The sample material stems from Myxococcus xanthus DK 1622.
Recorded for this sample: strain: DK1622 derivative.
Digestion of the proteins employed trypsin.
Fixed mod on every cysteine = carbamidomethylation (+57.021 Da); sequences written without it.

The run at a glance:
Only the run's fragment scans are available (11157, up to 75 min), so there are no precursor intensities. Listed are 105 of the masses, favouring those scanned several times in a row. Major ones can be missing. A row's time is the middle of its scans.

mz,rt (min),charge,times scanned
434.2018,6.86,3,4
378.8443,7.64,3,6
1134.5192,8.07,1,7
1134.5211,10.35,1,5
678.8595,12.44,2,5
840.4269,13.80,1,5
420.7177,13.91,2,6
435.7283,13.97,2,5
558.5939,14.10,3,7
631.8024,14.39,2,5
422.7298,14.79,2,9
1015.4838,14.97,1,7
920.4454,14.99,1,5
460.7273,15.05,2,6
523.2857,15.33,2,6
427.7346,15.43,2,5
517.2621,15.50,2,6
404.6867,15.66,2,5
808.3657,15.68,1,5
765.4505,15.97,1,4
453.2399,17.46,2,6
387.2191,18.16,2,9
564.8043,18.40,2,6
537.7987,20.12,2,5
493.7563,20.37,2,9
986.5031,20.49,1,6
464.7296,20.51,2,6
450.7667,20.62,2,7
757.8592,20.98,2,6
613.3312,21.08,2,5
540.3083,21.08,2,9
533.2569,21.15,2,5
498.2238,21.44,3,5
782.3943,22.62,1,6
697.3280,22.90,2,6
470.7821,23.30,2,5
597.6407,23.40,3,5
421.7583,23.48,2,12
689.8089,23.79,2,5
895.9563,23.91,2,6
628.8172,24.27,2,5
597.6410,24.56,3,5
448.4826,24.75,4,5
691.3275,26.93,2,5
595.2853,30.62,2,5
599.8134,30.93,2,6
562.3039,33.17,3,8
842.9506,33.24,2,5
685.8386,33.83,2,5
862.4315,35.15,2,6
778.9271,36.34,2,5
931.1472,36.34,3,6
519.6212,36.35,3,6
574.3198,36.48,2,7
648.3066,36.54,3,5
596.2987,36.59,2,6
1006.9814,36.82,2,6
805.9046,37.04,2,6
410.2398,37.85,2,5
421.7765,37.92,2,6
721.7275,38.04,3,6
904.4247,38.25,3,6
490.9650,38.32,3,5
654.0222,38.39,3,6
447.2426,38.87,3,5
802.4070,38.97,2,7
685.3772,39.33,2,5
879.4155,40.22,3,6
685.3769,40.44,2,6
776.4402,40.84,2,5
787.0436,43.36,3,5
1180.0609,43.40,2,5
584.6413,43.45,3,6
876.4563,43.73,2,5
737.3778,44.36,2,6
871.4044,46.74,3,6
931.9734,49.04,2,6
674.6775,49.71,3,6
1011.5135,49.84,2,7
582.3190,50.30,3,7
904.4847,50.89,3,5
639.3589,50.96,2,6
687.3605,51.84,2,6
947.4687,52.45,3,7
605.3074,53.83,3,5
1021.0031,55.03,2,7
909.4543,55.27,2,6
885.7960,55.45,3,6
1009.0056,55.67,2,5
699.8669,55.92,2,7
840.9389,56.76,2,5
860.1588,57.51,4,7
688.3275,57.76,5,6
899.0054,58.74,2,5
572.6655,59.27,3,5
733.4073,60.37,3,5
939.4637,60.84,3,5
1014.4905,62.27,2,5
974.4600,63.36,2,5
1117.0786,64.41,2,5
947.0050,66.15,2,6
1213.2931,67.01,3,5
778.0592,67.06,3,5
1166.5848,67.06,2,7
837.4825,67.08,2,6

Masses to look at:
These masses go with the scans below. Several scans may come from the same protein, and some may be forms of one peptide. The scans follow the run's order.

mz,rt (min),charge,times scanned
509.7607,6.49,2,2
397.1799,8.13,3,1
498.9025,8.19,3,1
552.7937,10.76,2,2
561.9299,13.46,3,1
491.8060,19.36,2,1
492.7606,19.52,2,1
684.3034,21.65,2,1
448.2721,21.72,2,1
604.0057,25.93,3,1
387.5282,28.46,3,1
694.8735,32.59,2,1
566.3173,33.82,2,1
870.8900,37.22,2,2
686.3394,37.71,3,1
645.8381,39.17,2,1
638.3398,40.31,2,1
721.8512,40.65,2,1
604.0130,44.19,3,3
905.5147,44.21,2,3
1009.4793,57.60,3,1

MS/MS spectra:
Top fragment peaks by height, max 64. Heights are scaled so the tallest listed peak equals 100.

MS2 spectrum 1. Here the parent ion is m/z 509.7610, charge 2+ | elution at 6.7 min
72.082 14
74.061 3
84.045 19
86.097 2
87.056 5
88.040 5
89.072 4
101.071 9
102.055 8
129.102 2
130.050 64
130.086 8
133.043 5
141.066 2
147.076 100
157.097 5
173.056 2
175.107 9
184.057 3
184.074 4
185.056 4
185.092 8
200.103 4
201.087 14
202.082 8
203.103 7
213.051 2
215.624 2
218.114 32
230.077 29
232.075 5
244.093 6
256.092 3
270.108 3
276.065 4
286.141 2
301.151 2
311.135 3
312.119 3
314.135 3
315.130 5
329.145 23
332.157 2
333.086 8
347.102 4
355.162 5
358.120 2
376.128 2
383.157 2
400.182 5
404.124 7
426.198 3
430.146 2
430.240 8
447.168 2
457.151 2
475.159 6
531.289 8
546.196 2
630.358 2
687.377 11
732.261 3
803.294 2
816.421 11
Explained peaks:
84.045  imm E-H2O
72.082  imm V
816.421  y(8)
687.377  y(7)
175.107  a(2)
185.092  b(2)-H2O
102.055  imm E
430.240  y(4)
531.289  y(5)
203.103  b(2)
314.135  b(3)-H2O
74.061  a(1)
630.358  y(6)
Rank 1: TTEGVTPASR
Confidence: high, 99%
Source protein: Terpene synthase (MXAN_6247, Q1CYZ7)
Apparently also in the isolation window: NDVACDGAAQ, 2+, precursor 510.71. Ions: y(1) 147.076, y(2) 218.114, b(2) 230.077, b(3) 329.145, b(4) 400.182, b(7) 732.261, b(8) 803.294

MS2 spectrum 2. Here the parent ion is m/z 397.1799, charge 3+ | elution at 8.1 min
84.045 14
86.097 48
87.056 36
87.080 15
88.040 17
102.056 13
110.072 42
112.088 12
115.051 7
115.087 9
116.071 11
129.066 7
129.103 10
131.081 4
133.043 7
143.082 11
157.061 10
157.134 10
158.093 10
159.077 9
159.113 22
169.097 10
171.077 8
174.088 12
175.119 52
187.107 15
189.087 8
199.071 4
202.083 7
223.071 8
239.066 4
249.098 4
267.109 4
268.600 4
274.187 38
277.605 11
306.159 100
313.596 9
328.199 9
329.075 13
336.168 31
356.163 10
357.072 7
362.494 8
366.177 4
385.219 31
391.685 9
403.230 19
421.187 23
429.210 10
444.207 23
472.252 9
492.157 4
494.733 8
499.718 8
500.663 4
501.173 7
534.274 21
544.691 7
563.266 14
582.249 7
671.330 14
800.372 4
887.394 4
Explained peaks:
306.159  y(2)
175.119  y(1)
86.097  imm L/I
110.072  imm H
87.056  a(1)
336.168  y(5) 2+
421.187  y(3)
444.207  y(7) 2+
534.274  y(4)
88.040  imm D
84.045  imm E-H2O
671.330  y(5)
102.056  imm E
112.088  imm R-NH3
174.088  a(2)
158.093  y(1)-NH3
391.685  y(6)-H2O 2+
189.087  internal-ST
494.733  y(8) 2+
171.077  internal-ST-H2O
202.083  b(2)
800.372  y(6)
249.098  internal-EH-H2O
267.109  internal-EH
366.177  internal-HID
Rank 1: NSTSEHIDMR
Confidence: high, 99%
Source protein: Penicillin-binding protein activator LpoB (MXAN_5684, Q1D0K1)

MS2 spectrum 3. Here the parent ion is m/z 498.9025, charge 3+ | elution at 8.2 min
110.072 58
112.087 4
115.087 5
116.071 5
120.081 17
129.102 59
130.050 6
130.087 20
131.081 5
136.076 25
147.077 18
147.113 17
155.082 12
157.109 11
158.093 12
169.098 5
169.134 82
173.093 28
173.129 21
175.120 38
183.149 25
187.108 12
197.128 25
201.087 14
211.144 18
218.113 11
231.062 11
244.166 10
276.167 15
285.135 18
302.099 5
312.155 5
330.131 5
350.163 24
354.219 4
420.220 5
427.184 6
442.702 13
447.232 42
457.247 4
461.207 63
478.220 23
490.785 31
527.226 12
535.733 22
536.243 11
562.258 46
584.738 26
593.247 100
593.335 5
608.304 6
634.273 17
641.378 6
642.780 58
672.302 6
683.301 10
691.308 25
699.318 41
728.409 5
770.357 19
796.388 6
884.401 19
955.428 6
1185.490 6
Explained peaks:
593.247  y(11) 2+
169.134  internal-PV-CO
461.207  y(13) 3+
642.780  y(12) 2+
110.072  imm H
562.258  y(5)
447.232  y(4)
699.318  y(6)
175.120  y(1)
584.738  y(11)-NH3 2+
691.308  y(13) 2+
197.128  internal-PV
183.149  a(2)
350.163  y(6) 2+
478.220  y(9) 2+
535.733  y(10) 2+
770.357  y(7)
884.401  y(8)
211.144  b(2)
634.273  y(12)-NH3 2+
442.702  y(8) 2+
158.093  y(1)-NH3
527.226  y(10)-NH3 2+
157.109  y(1)-H2O
231.062  internal-DD
1185.490  y(11)
796.388  b(8)
427.184  internal-PVDD
955.428  y(9)
302.099  internal-DDA
312.155  internal-PVD
330.131  internal-VDD
112.087  imm R-NH3
Rank 1: LPVDDANAHDGSQR
Confidence: high, 99%
Source protein: Lipoprotein (MXAN_2624, Q1D930)

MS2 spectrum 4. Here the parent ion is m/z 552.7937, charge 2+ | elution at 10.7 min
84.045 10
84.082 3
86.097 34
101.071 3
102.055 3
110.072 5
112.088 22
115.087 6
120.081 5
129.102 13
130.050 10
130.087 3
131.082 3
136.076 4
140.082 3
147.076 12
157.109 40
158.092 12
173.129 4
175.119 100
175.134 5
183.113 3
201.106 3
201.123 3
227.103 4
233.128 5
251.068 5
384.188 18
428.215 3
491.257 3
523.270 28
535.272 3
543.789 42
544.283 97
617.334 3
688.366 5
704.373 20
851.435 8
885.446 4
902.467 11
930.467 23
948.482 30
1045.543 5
Explained peaks:
175.119  y(1)
544.283  p-NH3 2+
543.789  p-H2O 2+
157.109  y(1)-H2O
86.097  imm L/I
948.482  y(8)
930.467  b(8)
112.088  imm R-NH3
704.373  b(6)
384.188  y(3)-NH3
158.092  y(1)-NH3
84.045  imm E-H2O
851.435  y(7)
688.366  y(6)
136.076  imm Y
227.103  internal-PE
173.129  internal-SI-CO
617.334  b(5)
183.113  internal-SI-H2O
102.055  imm E
201.123  internal-SI
Rank 1: RPYSISPER
Confidence: high, 99%
Source protein: Hydrolase, CocE/NonD family (MXAN_3810, Q1D5T1)

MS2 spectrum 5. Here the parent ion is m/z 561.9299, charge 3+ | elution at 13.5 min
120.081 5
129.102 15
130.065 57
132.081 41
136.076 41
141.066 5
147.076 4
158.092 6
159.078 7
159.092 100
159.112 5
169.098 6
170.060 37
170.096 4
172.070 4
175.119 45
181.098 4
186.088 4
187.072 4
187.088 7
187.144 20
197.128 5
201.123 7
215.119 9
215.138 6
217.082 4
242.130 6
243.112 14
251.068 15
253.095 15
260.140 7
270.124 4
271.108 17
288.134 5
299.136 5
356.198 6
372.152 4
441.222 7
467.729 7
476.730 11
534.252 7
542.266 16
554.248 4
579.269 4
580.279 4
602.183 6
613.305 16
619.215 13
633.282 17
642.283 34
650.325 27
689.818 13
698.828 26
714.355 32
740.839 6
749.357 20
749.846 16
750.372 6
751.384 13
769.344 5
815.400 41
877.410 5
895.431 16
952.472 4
Explained peaks:
159.092  imm W
175.119  y(1)
815.400  y(7)
642.283  y(11) 2+
714.355  y(6)
698.828  y(12) 2+
187.144  internal-TL-CO
749.357  y(13) 2+
633.282  y(11)-H2O 2+
542.266  y(4)
613.305  y(5)
253.095  internal-DH
689.818  y(12)-H2O 2+
476.730  y(8) 2+
467.729  y(8)-H2O 2+
441.222  y(3)
534.252  y(9) 2+
201.123  internal-LS
260.140  a(2)
158.092  y(1)-NH3
740.839  y(13)-NH3 2+
215.138  internal-TL
197.128  internal-TL-H2O
288.134  b(2)
217.082  internal-SE
270.124  b(2)-H2O
952.472  y(8)
Rank 1: WTLSEDHTTATHER
Confidence: high, 99%
Source protein: Dehydrogenase, glucose/sorbosone family (MXAN_6745, Q1CXL1)

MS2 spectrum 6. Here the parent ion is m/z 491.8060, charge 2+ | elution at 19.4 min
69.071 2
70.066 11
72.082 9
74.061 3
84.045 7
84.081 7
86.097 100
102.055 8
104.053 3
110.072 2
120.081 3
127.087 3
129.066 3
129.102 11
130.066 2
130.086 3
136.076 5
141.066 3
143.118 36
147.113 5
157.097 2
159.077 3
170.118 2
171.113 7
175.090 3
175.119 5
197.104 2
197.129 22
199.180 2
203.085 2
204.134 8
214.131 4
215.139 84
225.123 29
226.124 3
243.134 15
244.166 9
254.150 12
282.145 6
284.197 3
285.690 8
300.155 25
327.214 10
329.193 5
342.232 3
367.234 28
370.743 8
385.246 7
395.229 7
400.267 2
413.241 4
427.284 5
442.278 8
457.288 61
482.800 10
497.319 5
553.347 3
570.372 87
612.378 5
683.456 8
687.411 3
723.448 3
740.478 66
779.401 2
Explained peaks:
86.097  imm L/I
570.372  y(5)
215.139  a(2)
740.478  y(7)
457.288  y(4)
143.118  internal-LG-CO
225.123  b(2)-H2O
300.155  b(3)
243.134  b(2)
129.102  y(1)-H2O
70.066  imm P
327.214  internal-IGR
482.800  p-H2O 2+
244.166  y(2)
285.690  y(5) 2+
102.055  a(1)
370.743  y(7) 2+
683.456  y(6)
385.246  a(4)
395.229  b(4)-H2O
84.081  imm K-NH3
84.045  imm E-H2O
171.113  internal-LG
282.145  b(3)-H2O
147.113  y(1)
427.284  y(8) 2+
413.241  b(4)
214.131  internal-GR
342.232  y(6) 2+
723.448  y(7)-NH3
553.347  y(5)-NH3
284.197  internal-LGI
130.086  y(1)-NH3
400.267  y(3)
Rank 1: ELGIIGRPK
Confidence: high, 99%
Source protein: Terpene synthase (MXAN_6247, Q1CYZ7)

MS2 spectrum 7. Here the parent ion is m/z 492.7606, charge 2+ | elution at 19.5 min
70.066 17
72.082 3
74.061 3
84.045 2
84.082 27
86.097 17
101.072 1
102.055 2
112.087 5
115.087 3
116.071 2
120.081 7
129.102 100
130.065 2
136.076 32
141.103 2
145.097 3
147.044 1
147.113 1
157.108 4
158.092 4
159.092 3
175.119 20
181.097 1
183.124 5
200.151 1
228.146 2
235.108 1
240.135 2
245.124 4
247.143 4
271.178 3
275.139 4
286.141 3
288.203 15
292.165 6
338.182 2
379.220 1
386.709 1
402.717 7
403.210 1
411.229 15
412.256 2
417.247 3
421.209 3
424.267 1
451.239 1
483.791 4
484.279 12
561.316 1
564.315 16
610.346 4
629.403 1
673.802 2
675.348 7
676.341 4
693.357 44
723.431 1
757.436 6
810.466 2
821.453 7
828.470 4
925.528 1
Explained peaks:
693.357  y(5)
136.076  imm Y
84.082  imm K-NH3
175.119  y(1)
86.097  imm L/I
564.315  y(4)
411.229  y(6) 2+
288.203  y(2)
402.717  y(6)-NH3 2+
675.348  y(5)-H2O
120.081  imm F
821.453  y(6)
292.165  b(2)
112.087  imm R-NH3
275.139  b(2)-NH3
157.108  y(1)-H2O
158.092  y(1)-NH3
421.209  b(3)
271.178  y(2)-NH3
417.247  y(3)
102.055  imm E
84.045  imm E-H2O
Rank 1: YKEFELR
Confidence: high, 99%
Source protein: Terpene synthase (MXAN_6247, Q1CYZ7)

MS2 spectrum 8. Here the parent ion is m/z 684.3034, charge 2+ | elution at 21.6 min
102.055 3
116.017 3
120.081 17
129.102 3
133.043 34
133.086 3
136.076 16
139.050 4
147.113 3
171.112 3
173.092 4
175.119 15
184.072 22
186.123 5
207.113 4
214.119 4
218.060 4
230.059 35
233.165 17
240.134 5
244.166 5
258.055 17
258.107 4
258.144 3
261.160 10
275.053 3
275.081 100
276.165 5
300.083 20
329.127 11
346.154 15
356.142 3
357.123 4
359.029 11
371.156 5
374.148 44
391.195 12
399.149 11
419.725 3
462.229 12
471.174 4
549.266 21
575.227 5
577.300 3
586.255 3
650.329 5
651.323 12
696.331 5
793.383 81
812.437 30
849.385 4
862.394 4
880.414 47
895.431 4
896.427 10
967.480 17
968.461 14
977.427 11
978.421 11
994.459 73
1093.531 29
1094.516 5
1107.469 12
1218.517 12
Explained peaks:
275.081  b(2)
793.383  y(7)
994.459  y(9)
880.414  y(8)
374.148  b(3)
133.043  a(1)
1093.531  y(10)
549.266  y(5)
258.055  b(2)-NH3
120.081  imm F
346.154  a(3)
462.229  y(4)
391.195  y(3)
977.427  b(9)
696.331  y(6)
575.227  b(5)
186.123  internal-NV-CO
214.119  internal-NV
862.394  y(8)-H2O
357.123  b(3)-NH3
471.174  b(4)-NH3
173.092  internal-AT
356.142  b(3)-H2O
Rank 1: CNVNSPFSATRD
Confidence: high, 99%
Source protein: Uncharacterized protein (MXAN_4094, Q1D501)

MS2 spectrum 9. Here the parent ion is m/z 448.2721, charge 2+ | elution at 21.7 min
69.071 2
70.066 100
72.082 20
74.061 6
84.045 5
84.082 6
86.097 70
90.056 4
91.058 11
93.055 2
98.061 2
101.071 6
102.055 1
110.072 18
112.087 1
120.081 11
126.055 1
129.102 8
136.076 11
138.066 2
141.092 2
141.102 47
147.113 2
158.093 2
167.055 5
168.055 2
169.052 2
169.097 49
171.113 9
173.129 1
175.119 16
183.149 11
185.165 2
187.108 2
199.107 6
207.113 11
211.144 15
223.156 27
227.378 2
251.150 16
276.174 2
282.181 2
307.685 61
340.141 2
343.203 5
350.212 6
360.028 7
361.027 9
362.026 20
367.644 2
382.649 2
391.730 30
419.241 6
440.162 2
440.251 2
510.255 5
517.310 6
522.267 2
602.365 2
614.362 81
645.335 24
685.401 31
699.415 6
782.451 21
Explained peaks:
70.066  imm P
614.362  y(5)
86.097  imm L/I
307.685  y(5) 2+
169.097  internal-PA
141.102  internal-PA-CO
685.401  y(6)
391.730  y(7) 2+
782.451  y(7)
175.119  y(1)
211.144  b(2)
183.149  a(2)
171.113  internal-PT-CO
101.071  imm Q
517.310  y(4)
74.061  imm T
199.107  internal-PT
84.045  imm Q-NH3
343.203  y(6) 2+
282.181  b(3)
158.093  y(1)-NH3
440.251  internal-PTQL
112.087  imm R-NH3
Rank 1: IPAPTQLR
Confidence: high, 98%
Source protein: Lipoprotein (MXAN_2624, Q1D930)

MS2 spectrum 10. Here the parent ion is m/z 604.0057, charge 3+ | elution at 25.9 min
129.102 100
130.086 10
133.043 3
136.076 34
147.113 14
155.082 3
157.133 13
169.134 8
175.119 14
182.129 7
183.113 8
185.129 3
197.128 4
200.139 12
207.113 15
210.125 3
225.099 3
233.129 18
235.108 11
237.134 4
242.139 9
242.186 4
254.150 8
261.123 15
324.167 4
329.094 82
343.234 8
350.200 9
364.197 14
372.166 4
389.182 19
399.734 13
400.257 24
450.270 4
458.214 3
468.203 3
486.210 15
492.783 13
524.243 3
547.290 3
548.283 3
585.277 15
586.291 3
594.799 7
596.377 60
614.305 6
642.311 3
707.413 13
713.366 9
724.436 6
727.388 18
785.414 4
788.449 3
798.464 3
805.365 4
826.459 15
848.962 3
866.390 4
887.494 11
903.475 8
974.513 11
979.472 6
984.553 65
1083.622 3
Explained peaks:
129.102  y(1)-H2O
984.553  y(9)
596.377  y(6)
136.076  imm Y
400.257  y(4)
389.182  internal-PYQ
727.388  b(6)
486.210  internal-NFSH
826.459  b(7)
147.113  y(1)
364.197  b(6) 2+
707.413  y(7)-NH3
492.783  y(9) 2+
887.494  y(8)
130.086  y(1)-NH3
254.150  internal-PVG
343.234  y(3)
724.436  y(7)
242.186  b(2)
450.270  internal-PVGPV
324.167  internal-SHV
372.166  internal-FSH
1083.622  y(10)
798.464  a(7)
848.962  y(15) 2+
Rank 1: LKNFSHVPYQPVGPVK
Confidence: high, 99%
Source protein: Terpene synthase (MXAN_6247, Q1CYZ7)

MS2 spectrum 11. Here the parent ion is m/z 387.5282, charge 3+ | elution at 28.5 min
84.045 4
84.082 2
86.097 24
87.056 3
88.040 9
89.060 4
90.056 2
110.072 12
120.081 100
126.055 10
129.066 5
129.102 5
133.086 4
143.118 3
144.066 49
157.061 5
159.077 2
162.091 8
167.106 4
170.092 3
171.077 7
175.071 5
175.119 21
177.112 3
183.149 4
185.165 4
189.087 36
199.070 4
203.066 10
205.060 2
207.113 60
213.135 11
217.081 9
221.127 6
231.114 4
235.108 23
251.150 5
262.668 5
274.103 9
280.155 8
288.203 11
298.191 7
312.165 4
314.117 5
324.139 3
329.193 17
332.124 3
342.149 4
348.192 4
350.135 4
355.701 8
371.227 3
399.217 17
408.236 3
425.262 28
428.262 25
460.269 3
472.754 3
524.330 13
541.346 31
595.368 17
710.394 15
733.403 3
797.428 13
Explained peaks:
120.081  imm F
189.087  a(2)
425.262  y(3)
86.097  imm L/I
175.119  y(1)
595.368  y(5)
399.217  y(7) 2+
710.394  y(6)
524.330  y(4)
797.428  y(7)
110.072  imm H
213.135  y(3) 2+
288.203  y(2)
203.066  internal-SD
217.081  b(2)
274.103  internal-SDA
88.040  a(1)
355.701  y(6) 2+
298.191  y(5) 2+
175.071  internal-SD-CO
262.668  y(4) 2+
251.150  internal-HL
199.070  b(2)-H2O
350.135  internal-FSD
408.236  y(3)-NH3
332.124  internal-FSD-H2O
472.754  y(8) 2+
Rank 1: DTFSDAVHLR
Confidence: high, 99%
Source protein: Terpene synthase (MXAN_6247, Q1CYZ7)
Apparently also in the isolation window: SFLVGPR, 2+, precursor 388.23. Ions: b(2) 235.108, y(3) 329.193, b(3) 348.192, y(4) 428.262, y(5) 541.346

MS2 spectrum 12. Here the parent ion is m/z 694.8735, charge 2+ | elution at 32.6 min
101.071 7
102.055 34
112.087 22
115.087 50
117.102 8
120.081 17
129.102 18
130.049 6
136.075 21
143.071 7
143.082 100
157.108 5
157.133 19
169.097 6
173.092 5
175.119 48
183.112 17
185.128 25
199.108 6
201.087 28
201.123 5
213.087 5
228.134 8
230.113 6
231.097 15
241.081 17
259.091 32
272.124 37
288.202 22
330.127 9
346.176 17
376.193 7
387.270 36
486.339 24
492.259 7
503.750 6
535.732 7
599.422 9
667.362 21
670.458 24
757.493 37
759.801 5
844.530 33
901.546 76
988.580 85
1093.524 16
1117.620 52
Explained peaks:
143.082  b(2)
988.580  y(10)
901.546  y(9)
1117.620  y(11)
115.087  a(2)
175.119  y(1)
272.124  b(3)
757.493  y(7)
387.270  y(3)
102.055  imm E
844.530  y(8)
259.091  internal-EE
201.087  internal-AE
185.128  internal-AL
486.339  y(4)
670.458  y(6)
112.087  imm R-NH3
288.202  y(2)
157.133  internal-AL-CO
241.081  internal-EE-H2O
231.097  internal-EE-CO
330.127  internal-AEE
599.422  y(5)
173.092  internal-AE-CO
157.108  y(1)-H2O
Rank 1: AAEESGSSALVVLR
Confidence: high, 99%
Source protein: Beta-lactamase (MXAN_6450, Q1CYE9)

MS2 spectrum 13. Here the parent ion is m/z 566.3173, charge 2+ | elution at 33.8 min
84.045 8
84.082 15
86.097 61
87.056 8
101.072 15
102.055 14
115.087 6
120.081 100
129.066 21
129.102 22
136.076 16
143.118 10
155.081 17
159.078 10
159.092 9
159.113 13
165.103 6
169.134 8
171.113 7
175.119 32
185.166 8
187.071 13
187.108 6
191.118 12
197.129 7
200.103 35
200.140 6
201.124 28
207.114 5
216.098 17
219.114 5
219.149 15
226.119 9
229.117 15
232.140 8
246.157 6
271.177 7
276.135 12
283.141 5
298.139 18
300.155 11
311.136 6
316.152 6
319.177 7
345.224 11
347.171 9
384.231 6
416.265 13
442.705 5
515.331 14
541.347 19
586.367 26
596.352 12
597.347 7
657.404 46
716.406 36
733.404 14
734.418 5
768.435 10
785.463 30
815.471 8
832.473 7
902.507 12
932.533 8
Explained peaks:
120.081  imm F
86.097  imm L/I
657.404  y(7)
200.103  b(3)
175.119  y(1)
785.463  y(8)
586.367  y(6)
129.066  b(2)
101.072  a(2)
515.331  y(5)
416.265  y(4)
191.118  internal-AF-CO
276.135  internal-FQ
345.224  y(3)
143.118  internal-AV-CO
768.435  y(8)-NH3
347.171  b(4)
84.045  imm Q-NH3
232.140  y(2)
932.533  y(9)
319.177  a(4)
171.113  internal-AV
219.114  internal-AF
Rank 1: GAAFQAAVALGR
Confidence: high, 99%
Source protein: Xylulokinase (MXAN_2879, Q1D8D3)

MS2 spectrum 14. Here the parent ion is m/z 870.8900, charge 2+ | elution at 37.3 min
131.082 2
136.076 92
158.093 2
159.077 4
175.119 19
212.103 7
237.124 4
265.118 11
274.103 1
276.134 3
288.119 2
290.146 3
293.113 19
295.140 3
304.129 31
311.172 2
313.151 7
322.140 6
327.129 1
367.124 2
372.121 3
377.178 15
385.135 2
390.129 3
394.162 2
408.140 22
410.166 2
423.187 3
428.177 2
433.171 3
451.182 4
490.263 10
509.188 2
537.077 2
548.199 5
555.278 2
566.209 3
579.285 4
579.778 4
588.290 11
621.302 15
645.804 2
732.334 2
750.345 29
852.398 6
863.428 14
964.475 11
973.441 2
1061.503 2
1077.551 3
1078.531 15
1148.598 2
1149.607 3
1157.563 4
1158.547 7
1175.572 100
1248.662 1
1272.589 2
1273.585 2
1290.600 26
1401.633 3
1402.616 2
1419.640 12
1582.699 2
Explained peaks:
1175.572  y(10)
136.076  imm Y
304.129  b(3)-H2O
750.345  y(6)
1290.600  y(11)
408.140  internal-YED
293.113  internal-YE
175.119  y(1)
377.178  y(3)
621.302  y(5)
863.428  y(7)
1419.640  y(12)
964.475  y(8)
265.118  internal-TY
588.290  y(10) 2+
490.263  y(4)
212.103  internal-PN
1158.547  y(10)-NH3
313.151  internal-PNT
322.140  b(3)
548.199  b(5)-H2O
451.182  b(4)
579.778  y(10)-NH3 2+
579.285  y(10)-H2O 2+
1157.563  y(10)-H2O
237.124  internal-TY-CO
159.077  b(2)
295.140  internal-PNT-H2O
566.209  b(5)
433.171  b(4)-H2O
423.187  a(4)
290.146  y(2)
1401.633  y(12)-H2O
390.129  internal-YED-H2O
1273.585  y(11)-H2O isotope
555.278  internal-PNTIE
131.082  a(2)
509.188  internal-TYED
732.334  y(6)-H2O
1061.503  y(9)-NH3
394.162  internal-TYE
1582.699  y(13)
158.093  y(1)-NH3
1272.589  y(11)-H2O
428.177  internal-DPNT
1402.616  y(12)-NH3
645.804  y(11) 2+
327.129  internal-DPN
Rank 1: GTYEDPNTIEMLSDR
Confidence: high, 99%
Source protein: Penicillin-binding protein activator LpoB (MXAN_5684, Q1D0K1)

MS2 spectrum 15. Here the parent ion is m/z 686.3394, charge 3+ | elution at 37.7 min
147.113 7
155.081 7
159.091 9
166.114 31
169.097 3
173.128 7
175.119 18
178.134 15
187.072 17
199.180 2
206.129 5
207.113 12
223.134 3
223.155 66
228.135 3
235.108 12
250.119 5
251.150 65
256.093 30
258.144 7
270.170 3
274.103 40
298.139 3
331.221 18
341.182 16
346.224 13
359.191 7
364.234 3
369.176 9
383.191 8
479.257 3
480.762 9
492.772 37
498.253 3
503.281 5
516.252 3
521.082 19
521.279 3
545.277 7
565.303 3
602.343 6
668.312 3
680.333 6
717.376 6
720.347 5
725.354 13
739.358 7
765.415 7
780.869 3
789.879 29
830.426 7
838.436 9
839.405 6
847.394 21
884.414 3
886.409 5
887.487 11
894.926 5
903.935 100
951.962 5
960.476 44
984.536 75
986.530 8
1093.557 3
Explained peaks:
903.935  y(15) 2+
223.155  a(2)
251.150  b(2)
960.476  y(16) 2+
166.114  y(2) 2+
789.879  y(13) 2+
847.394  y(14) 2+
175.119  y(1)
331.221  y(2)
725.354  y(12) 2+
346.224  b(3)-H2O
480.762  y(8) 2+
159.091  imm W
680.333  p-H2O 3+
894.926  y(15)-H2O 2+
951.962  y(16)-NH3 2+
228.135  internal-NI
516.252  y(4)-NH3
780.869  y(13)-H2O 2+
364.234  b(3)
479.257  b(4)
Rank 1: HLLDESSWELSNISDRR
Confidence: high, 99%
Source protein: Terpene synthase (MXAN_6247, Q1CYZ7)

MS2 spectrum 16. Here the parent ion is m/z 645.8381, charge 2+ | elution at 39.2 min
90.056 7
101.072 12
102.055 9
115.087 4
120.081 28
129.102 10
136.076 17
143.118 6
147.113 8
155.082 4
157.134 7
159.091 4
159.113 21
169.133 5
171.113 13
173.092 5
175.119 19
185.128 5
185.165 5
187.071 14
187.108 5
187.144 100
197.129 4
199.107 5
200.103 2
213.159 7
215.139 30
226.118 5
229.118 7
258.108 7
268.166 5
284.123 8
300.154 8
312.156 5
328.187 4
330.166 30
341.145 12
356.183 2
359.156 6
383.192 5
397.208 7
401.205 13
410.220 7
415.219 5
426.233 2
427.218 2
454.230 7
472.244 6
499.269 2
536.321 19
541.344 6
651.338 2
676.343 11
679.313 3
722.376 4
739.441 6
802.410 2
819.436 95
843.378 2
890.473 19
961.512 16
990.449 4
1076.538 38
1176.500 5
Explained peaks:
187.144  a(2)
819.436  y(7)
1076.538  y(10)
215.139  b(2)
330.166  b(3)
120.081  imm F
536.321  y(4)
890.473  y(8)
175.119  y(1)
961.512  y(9)
187.071  internal-DA
401.205  b(4)
300.154  internal-LDA
284.123  internal-PAD
397.208  internal-PADL
410.220  y(7) 2+
454.230  b(5)-H2O
258.108  internal-DAA
229.118  internal-LD
472.244  b(5)
312.156  b(3)-H2O
383.192  b(4)-H2O
197.129  b(2)-H2O
722.376  y(6)
802.410  y(7)-NH3
Rank 1: TLDAAPADLTFR
Confidence: high, 99%
Source protein: Lipoprotein (MXAN_2624, Q1D930)

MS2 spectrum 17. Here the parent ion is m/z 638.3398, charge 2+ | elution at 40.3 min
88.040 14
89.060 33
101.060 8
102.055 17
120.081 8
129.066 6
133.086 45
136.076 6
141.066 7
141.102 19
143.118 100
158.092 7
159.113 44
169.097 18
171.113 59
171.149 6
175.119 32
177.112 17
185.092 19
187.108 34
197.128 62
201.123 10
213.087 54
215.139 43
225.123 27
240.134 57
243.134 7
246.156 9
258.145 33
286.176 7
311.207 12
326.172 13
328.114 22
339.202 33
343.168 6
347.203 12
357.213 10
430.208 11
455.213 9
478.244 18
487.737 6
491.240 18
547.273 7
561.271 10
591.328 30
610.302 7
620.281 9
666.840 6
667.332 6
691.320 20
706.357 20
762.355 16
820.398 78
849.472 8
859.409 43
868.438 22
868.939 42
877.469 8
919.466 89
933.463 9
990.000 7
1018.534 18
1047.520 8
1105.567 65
Explained peaks:
143.118  a(2)
919.466  y(8)
820.398  y(7)
1105.567  y(10)
171.113  b(2)
240.134  b(3)-H2O
159.113  internal-VS-CO
187.108  internal-VS
258.145  b(3)
339.202  b(4)-H2O
175.119  y(1)
591.328  y(5)
706.357  y(6)
169.097  internal-VS-H2O
1018.534  y(9)
478.244  y(4)
88.040  imm D
347.203  y(3)
357.213  b(4)
246.156  y(2)
286.176  internal-VSV
158.092  y(1)-NH3
Rank 1: AVSVVNDLMTAR
Confidence: high, 99%
Source protein: Terpene synthase (MXAN_6247, Q1CYZ7)
Apparently also in the isolation window: ELDPDIEPHERFPIPAAEMNAR, 4+, precursor 637.56. Ions: b(2) 243.134, b(4) 455.213, y(4) 491.240, y(5) 620.281, y(6) 691.320, y(7) 762.355, y(8) 859.409

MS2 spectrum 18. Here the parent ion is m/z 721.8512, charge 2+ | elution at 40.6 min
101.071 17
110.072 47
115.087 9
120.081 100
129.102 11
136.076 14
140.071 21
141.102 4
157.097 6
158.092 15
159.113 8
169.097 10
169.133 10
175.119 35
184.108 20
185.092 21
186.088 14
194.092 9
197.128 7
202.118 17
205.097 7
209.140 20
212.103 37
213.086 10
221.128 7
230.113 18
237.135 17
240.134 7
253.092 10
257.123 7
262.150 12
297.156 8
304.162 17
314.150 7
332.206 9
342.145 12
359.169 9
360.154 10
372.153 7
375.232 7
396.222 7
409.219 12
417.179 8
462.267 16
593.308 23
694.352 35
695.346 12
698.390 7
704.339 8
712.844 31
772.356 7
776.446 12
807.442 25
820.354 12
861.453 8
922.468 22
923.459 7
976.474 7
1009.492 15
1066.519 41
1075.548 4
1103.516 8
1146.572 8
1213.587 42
Explained peaks:
120.081  imm F
1213.587  y(11)
1066.519  y(10)
212.103  b(2)-H2O
175.119  y(1)
694.352  y(6)
712.844  p-H2O 2+
807.442  y(7)
593.308  y(5)
922.468  y(8)
230.113  b(2)
101.071  a(1)
202.118  a(2)
462.267  y(4)
1009.492  y(9)
158.092  y(1)-NH3
262.150  y(2)
213.086  b(2)-NH3
360.154  b(3)-NH3
359.169  b(3)-H2O
417.179  b(4)-NH3
205.097  internal-FG
375.232  y(3)
Rank 1: QTFGSDLTMSLSR
Confidence: high, 99%
Source protein: Terpene synthase (MXAN_6247, Q1CYZ7)

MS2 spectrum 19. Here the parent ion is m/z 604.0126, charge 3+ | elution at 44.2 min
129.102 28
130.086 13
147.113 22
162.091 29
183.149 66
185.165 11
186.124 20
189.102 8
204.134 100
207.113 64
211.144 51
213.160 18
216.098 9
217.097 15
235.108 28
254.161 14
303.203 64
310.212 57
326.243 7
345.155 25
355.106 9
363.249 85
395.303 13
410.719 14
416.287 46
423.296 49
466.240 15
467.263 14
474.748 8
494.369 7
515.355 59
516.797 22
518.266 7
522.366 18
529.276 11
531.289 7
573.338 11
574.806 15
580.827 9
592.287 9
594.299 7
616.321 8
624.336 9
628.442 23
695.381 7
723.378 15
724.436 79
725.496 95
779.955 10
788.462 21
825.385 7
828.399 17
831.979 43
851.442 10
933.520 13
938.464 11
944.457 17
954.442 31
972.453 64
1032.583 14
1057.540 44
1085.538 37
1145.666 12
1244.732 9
Explained peaks:
204.134  y(2)
725.496  y(7)
363.249  y(7) 2+
724.436  y(14) 2+
183.149  internal-LP-CO
972.453  b(9)
207.113  a(2)
303.203  y(3)
515.355  y(5)
310.212  internal-PIV
211.144  internal-LP
423.296  internal-LPIV
416.287  y(4)
1057.540  a(10)
831.979  y(16) 2+
1085.538  b(10)
954.442  b(9)-H2O
129.102  y(1)-H2O
235.108  b(2)
345.155  b(3)-H2O
628.442  y(6)
147.113  y(1)
788.462  y(15) 2+
186.124  y(2)-H2O
213.160  internal-IV
522.366  internal-PIVLV
828.399  b(7)
944.457  a(9)
466.240  internal-PRPD
217.097  b(2)-H2O
254.161  internal-PR
130.086  y(1)-NH3
185.165  internal-IV-CO
779.955  y(15)-NH3 2+
216.098  internal-SQ
616.321  b(5)
326.243  internal-IVL
Rank 1: FSQPRPDGSLPIVLVGK
Confidence: high, 99%
Source protein: Penicillin-binding protein activator LpoB (MXAN_5684, Q1D0K1)

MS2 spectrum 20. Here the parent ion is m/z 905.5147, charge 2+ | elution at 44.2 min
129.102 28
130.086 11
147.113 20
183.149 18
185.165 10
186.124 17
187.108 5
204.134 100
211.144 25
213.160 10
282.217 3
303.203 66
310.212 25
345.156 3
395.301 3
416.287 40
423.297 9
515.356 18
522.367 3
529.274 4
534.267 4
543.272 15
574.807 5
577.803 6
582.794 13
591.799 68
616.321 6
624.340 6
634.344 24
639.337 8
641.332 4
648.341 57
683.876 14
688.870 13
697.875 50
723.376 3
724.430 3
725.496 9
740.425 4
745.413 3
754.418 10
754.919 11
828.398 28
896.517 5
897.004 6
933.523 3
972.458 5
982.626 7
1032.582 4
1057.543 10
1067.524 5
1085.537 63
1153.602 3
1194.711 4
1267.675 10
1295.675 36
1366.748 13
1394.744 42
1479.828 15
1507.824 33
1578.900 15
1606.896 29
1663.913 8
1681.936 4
Same neutral mass as scan 19, in a different charge state and at about the same time. The peaks in common include scan 19's b(10), y(1), y(2), y(3), y(4), y(5), y(7) and y(14) 2+.
Explained peaks:
204.134  y(2)
591.799  b(11) 2+
303.203  y(3)
1085.537  b(10)
648.341  b(12) 2+
697.875  b(13) 2+
1394.744  b(13)
416.287  y(4)
1295.675  b(12)
1507.824  b(14)
1606.896  b(15)
828.398  b(7)
129.102  y(1)-H2O
211.144  internal-LP
310.212  internal-PIV
147.113  y(1)
515.356  y(5)
183.149  internal-LP-CO
186.124  y(2)-H2O
1578.900  a(15)
543.272  b(10) 2+
1479.828  a(14)
1366.748  a(13)
582.794  b(11)-H2O 2+
688.870  b(13)-H2O 2+
754.919  b(14) 2+ isotope
130.086  y(1)-NH3
213.160  internal-IV
754.418  b(14) 2+
1057.543  a(10)
1267.675  a(12)
185.165  internal-IV-CO
725.496  y(7)
423.297  internal-LPIV
639.337  b(12)-H2O 2+
1663.913  b(16)
982.626  y(10)
616.321  b(5)
897.004  p-NH3 2+
187.108  y(2)-NH3
896.517  p-H2O 2+
972.458  b(9)
1067.524  b(10)-H2O
534.267  b(10)-H2O 2+
1194.711  y(12)
522.367  internal-PIVLV
745.413  b(14)-H2O 2+
724.430  y(14) 2+
345.156  b(3)-H2O
Rank 1: FSQPRPDGSLPIVLVGK
Confidence: high, 99%
Source protein: Penicillin-binding protein activator LpoB (MXAN_5684, Q1D0K1)

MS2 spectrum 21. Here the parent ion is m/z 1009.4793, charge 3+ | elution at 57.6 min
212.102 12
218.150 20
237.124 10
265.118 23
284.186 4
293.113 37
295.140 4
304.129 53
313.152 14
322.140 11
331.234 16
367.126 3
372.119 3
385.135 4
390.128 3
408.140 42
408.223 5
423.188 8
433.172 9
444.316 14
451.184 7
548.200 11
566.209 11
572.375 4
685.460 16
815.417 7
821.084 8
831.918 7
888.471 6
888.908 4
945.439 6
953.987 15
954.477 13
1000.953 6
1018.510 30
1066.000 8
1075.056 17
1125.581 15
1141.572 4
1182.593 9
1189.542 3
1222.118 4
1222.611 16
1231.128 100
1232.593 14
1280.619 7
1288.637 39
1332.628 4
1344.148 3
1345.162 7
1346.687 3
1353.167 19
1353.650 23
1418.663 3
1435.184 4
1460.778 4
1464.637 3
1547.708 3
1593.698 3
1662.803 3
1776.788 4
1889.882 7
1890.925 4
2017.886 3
Against scan 14, this peptide measures about 1285.65 Da heavier. The peaks in common include scan 14's b(3), b(4) and b(5). Moved by the same mass, divided by the ion's charge: that scan's y(1) to 1460.778 (y(12) here), y(10) 2+ to 1231.128 (y(21) 2+ here), y(11) 2+ to 1288.637 (y(22) 2+ here).
Explained peaks:
1231.128  y(21) 2+
304.129  b(3)-H2O
408.140  internal-YED
1288.637  y(22) 2+
293.113  internal-YE
1018.510  y(17) 2+
265.118  internal-TY
218.150  y(2)
1353.167  y(23) 2+
1075.056  y(18) 2+
331.234  y(3)
685.460  y(6)
1222.611  y(21)-NH3 2+
953.987  y(16) 2+
1125.581  y(19) 2+
444.316  y(4)
313.152  internal-PNT
212.102  internal-PN
322.140  b(3)
548.200  b(5)-H2O
566.209  b(5)
237.124  internal-TY-CO
1182.593  y(20) 2+
433.172  b(4)-H2O
423.188  a(4)
831.918  y(14) 2+
451.184  b(4)
888.471  y(15) 2+
572.375  y(5)
295.140  internal-PNT-H2O
1460.778  y(12)
1222.118  y(21)-H2O 2+
1344.148  y(23)-H2O 2+
390.128  internal-YED-H2O
Rank 1: GTYEDPNTIEMLSDRFNENDLQLIAK
Confidence: fairly high, 90%
Source protein: Penicillin-binding protein activator LpoB (MXAN_5684, Q1D0K1)

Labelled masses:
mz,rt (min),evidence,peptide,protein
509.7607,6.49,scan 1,TTEGVTPASR,Terpene synthase (Q1CYZ7)
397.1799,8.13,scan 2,NSTSEHIDMR,Penicillin-binding protein activator LpoB (Q1D0K1)
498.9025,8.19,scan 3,LPVDDANAHDGSQR,Lipoprotein (Q1D930)
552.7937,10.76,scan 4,RPYSISPER,"Hydrolase, CocE/NonD family (Q1D5T1)"
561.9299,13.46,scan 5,WTLSEDHTTATHER,"Dehydrogenase, glucose/sorbosone family (Q1CXL1)"
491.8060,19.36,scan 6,ELGIIGRPK,Terpene synthase (Q1CYZ7)
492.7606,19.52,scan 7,YKEFELR,Terpene synthase (Q1CYZ7)
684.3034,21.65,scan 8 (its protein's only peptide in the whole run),CNVNSPFSATRD,Uncharacterized protein (Q1D501) (rests on one peptide)
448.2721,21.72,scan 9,IPAPTQLR,Lipoprotein (Q1D930)
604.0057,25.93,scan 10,LKNFSHVPYQPVGPVK,Terpene synthase (Q1CYZ7)
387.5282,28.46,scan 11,DTFSDAVHLR,Terpene synthase (Q1CYZ7)
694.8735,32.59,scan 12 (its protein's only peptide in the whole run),AAEESGSSALVVLR,Beta-lactamase (Q1CYE9) (rests on one peptide)
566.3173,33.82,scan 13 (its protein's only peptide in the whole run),GAAFQAAVALGR,Xylulokinase (Q1D8D3) (rests on one peptide)
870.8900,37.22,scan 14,GTYEDPNTIEMLSDR,Penicillin-binding protein activator LpoB (Q1D0K1)
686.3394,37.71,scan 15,HLLDESSWELSNISDRR,Terpene synthase (Q1CYZ7)
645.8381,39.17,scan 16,TLDAAPADLTFR,Lipoprotein (Q1D930)
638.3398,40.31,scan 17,AVSVVNDLMTAR,Terpene synthase (Q1CYZ7)
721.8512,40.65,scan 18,QTFGSDLTMSLSR,Terpene synthase (Q1CYZ7)
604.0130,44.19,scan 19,FSQPRPDGSLPIVLVGK,Penicillin-binding protein activator LpoB (Q1D0K1)
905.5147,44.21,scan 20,FSQPRPDGSLPIVLVGK,Penicillin-binding protein activator LpoB (Q1D0K1)
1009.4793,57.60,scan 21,GTYEDPNTIEMLSDRFNENDLQLIAK,Penicillin-binding protein activator LpoB (Q1D0K1)

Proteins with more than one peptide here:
- Scans 1, 6, 7, 10, 11, 15, 17 and 18: 8 peptides of Terpene synthase (MXAN_6247, Q1CYZ7). These scans cover residues 40-48, 167-183, 230-239, 374-389, 527-536, 574-586, 651-662 and 715-721 of its 755 residues.
- Scans 2, 14, 19, 20 and 21: 4 peptides of Penicillin-binding protein activator LpoB (MXAN_5684, Q1D0K1). These scans cover residues 28-53, 65-81 and 84-93 of its 202 residues.
- Scans 3, 9 and 16: 3 peptides of Lipoprotein (MXAN_2624, Q1D930). These scans cover residues 35-54 and 162-175 of its 400 residues.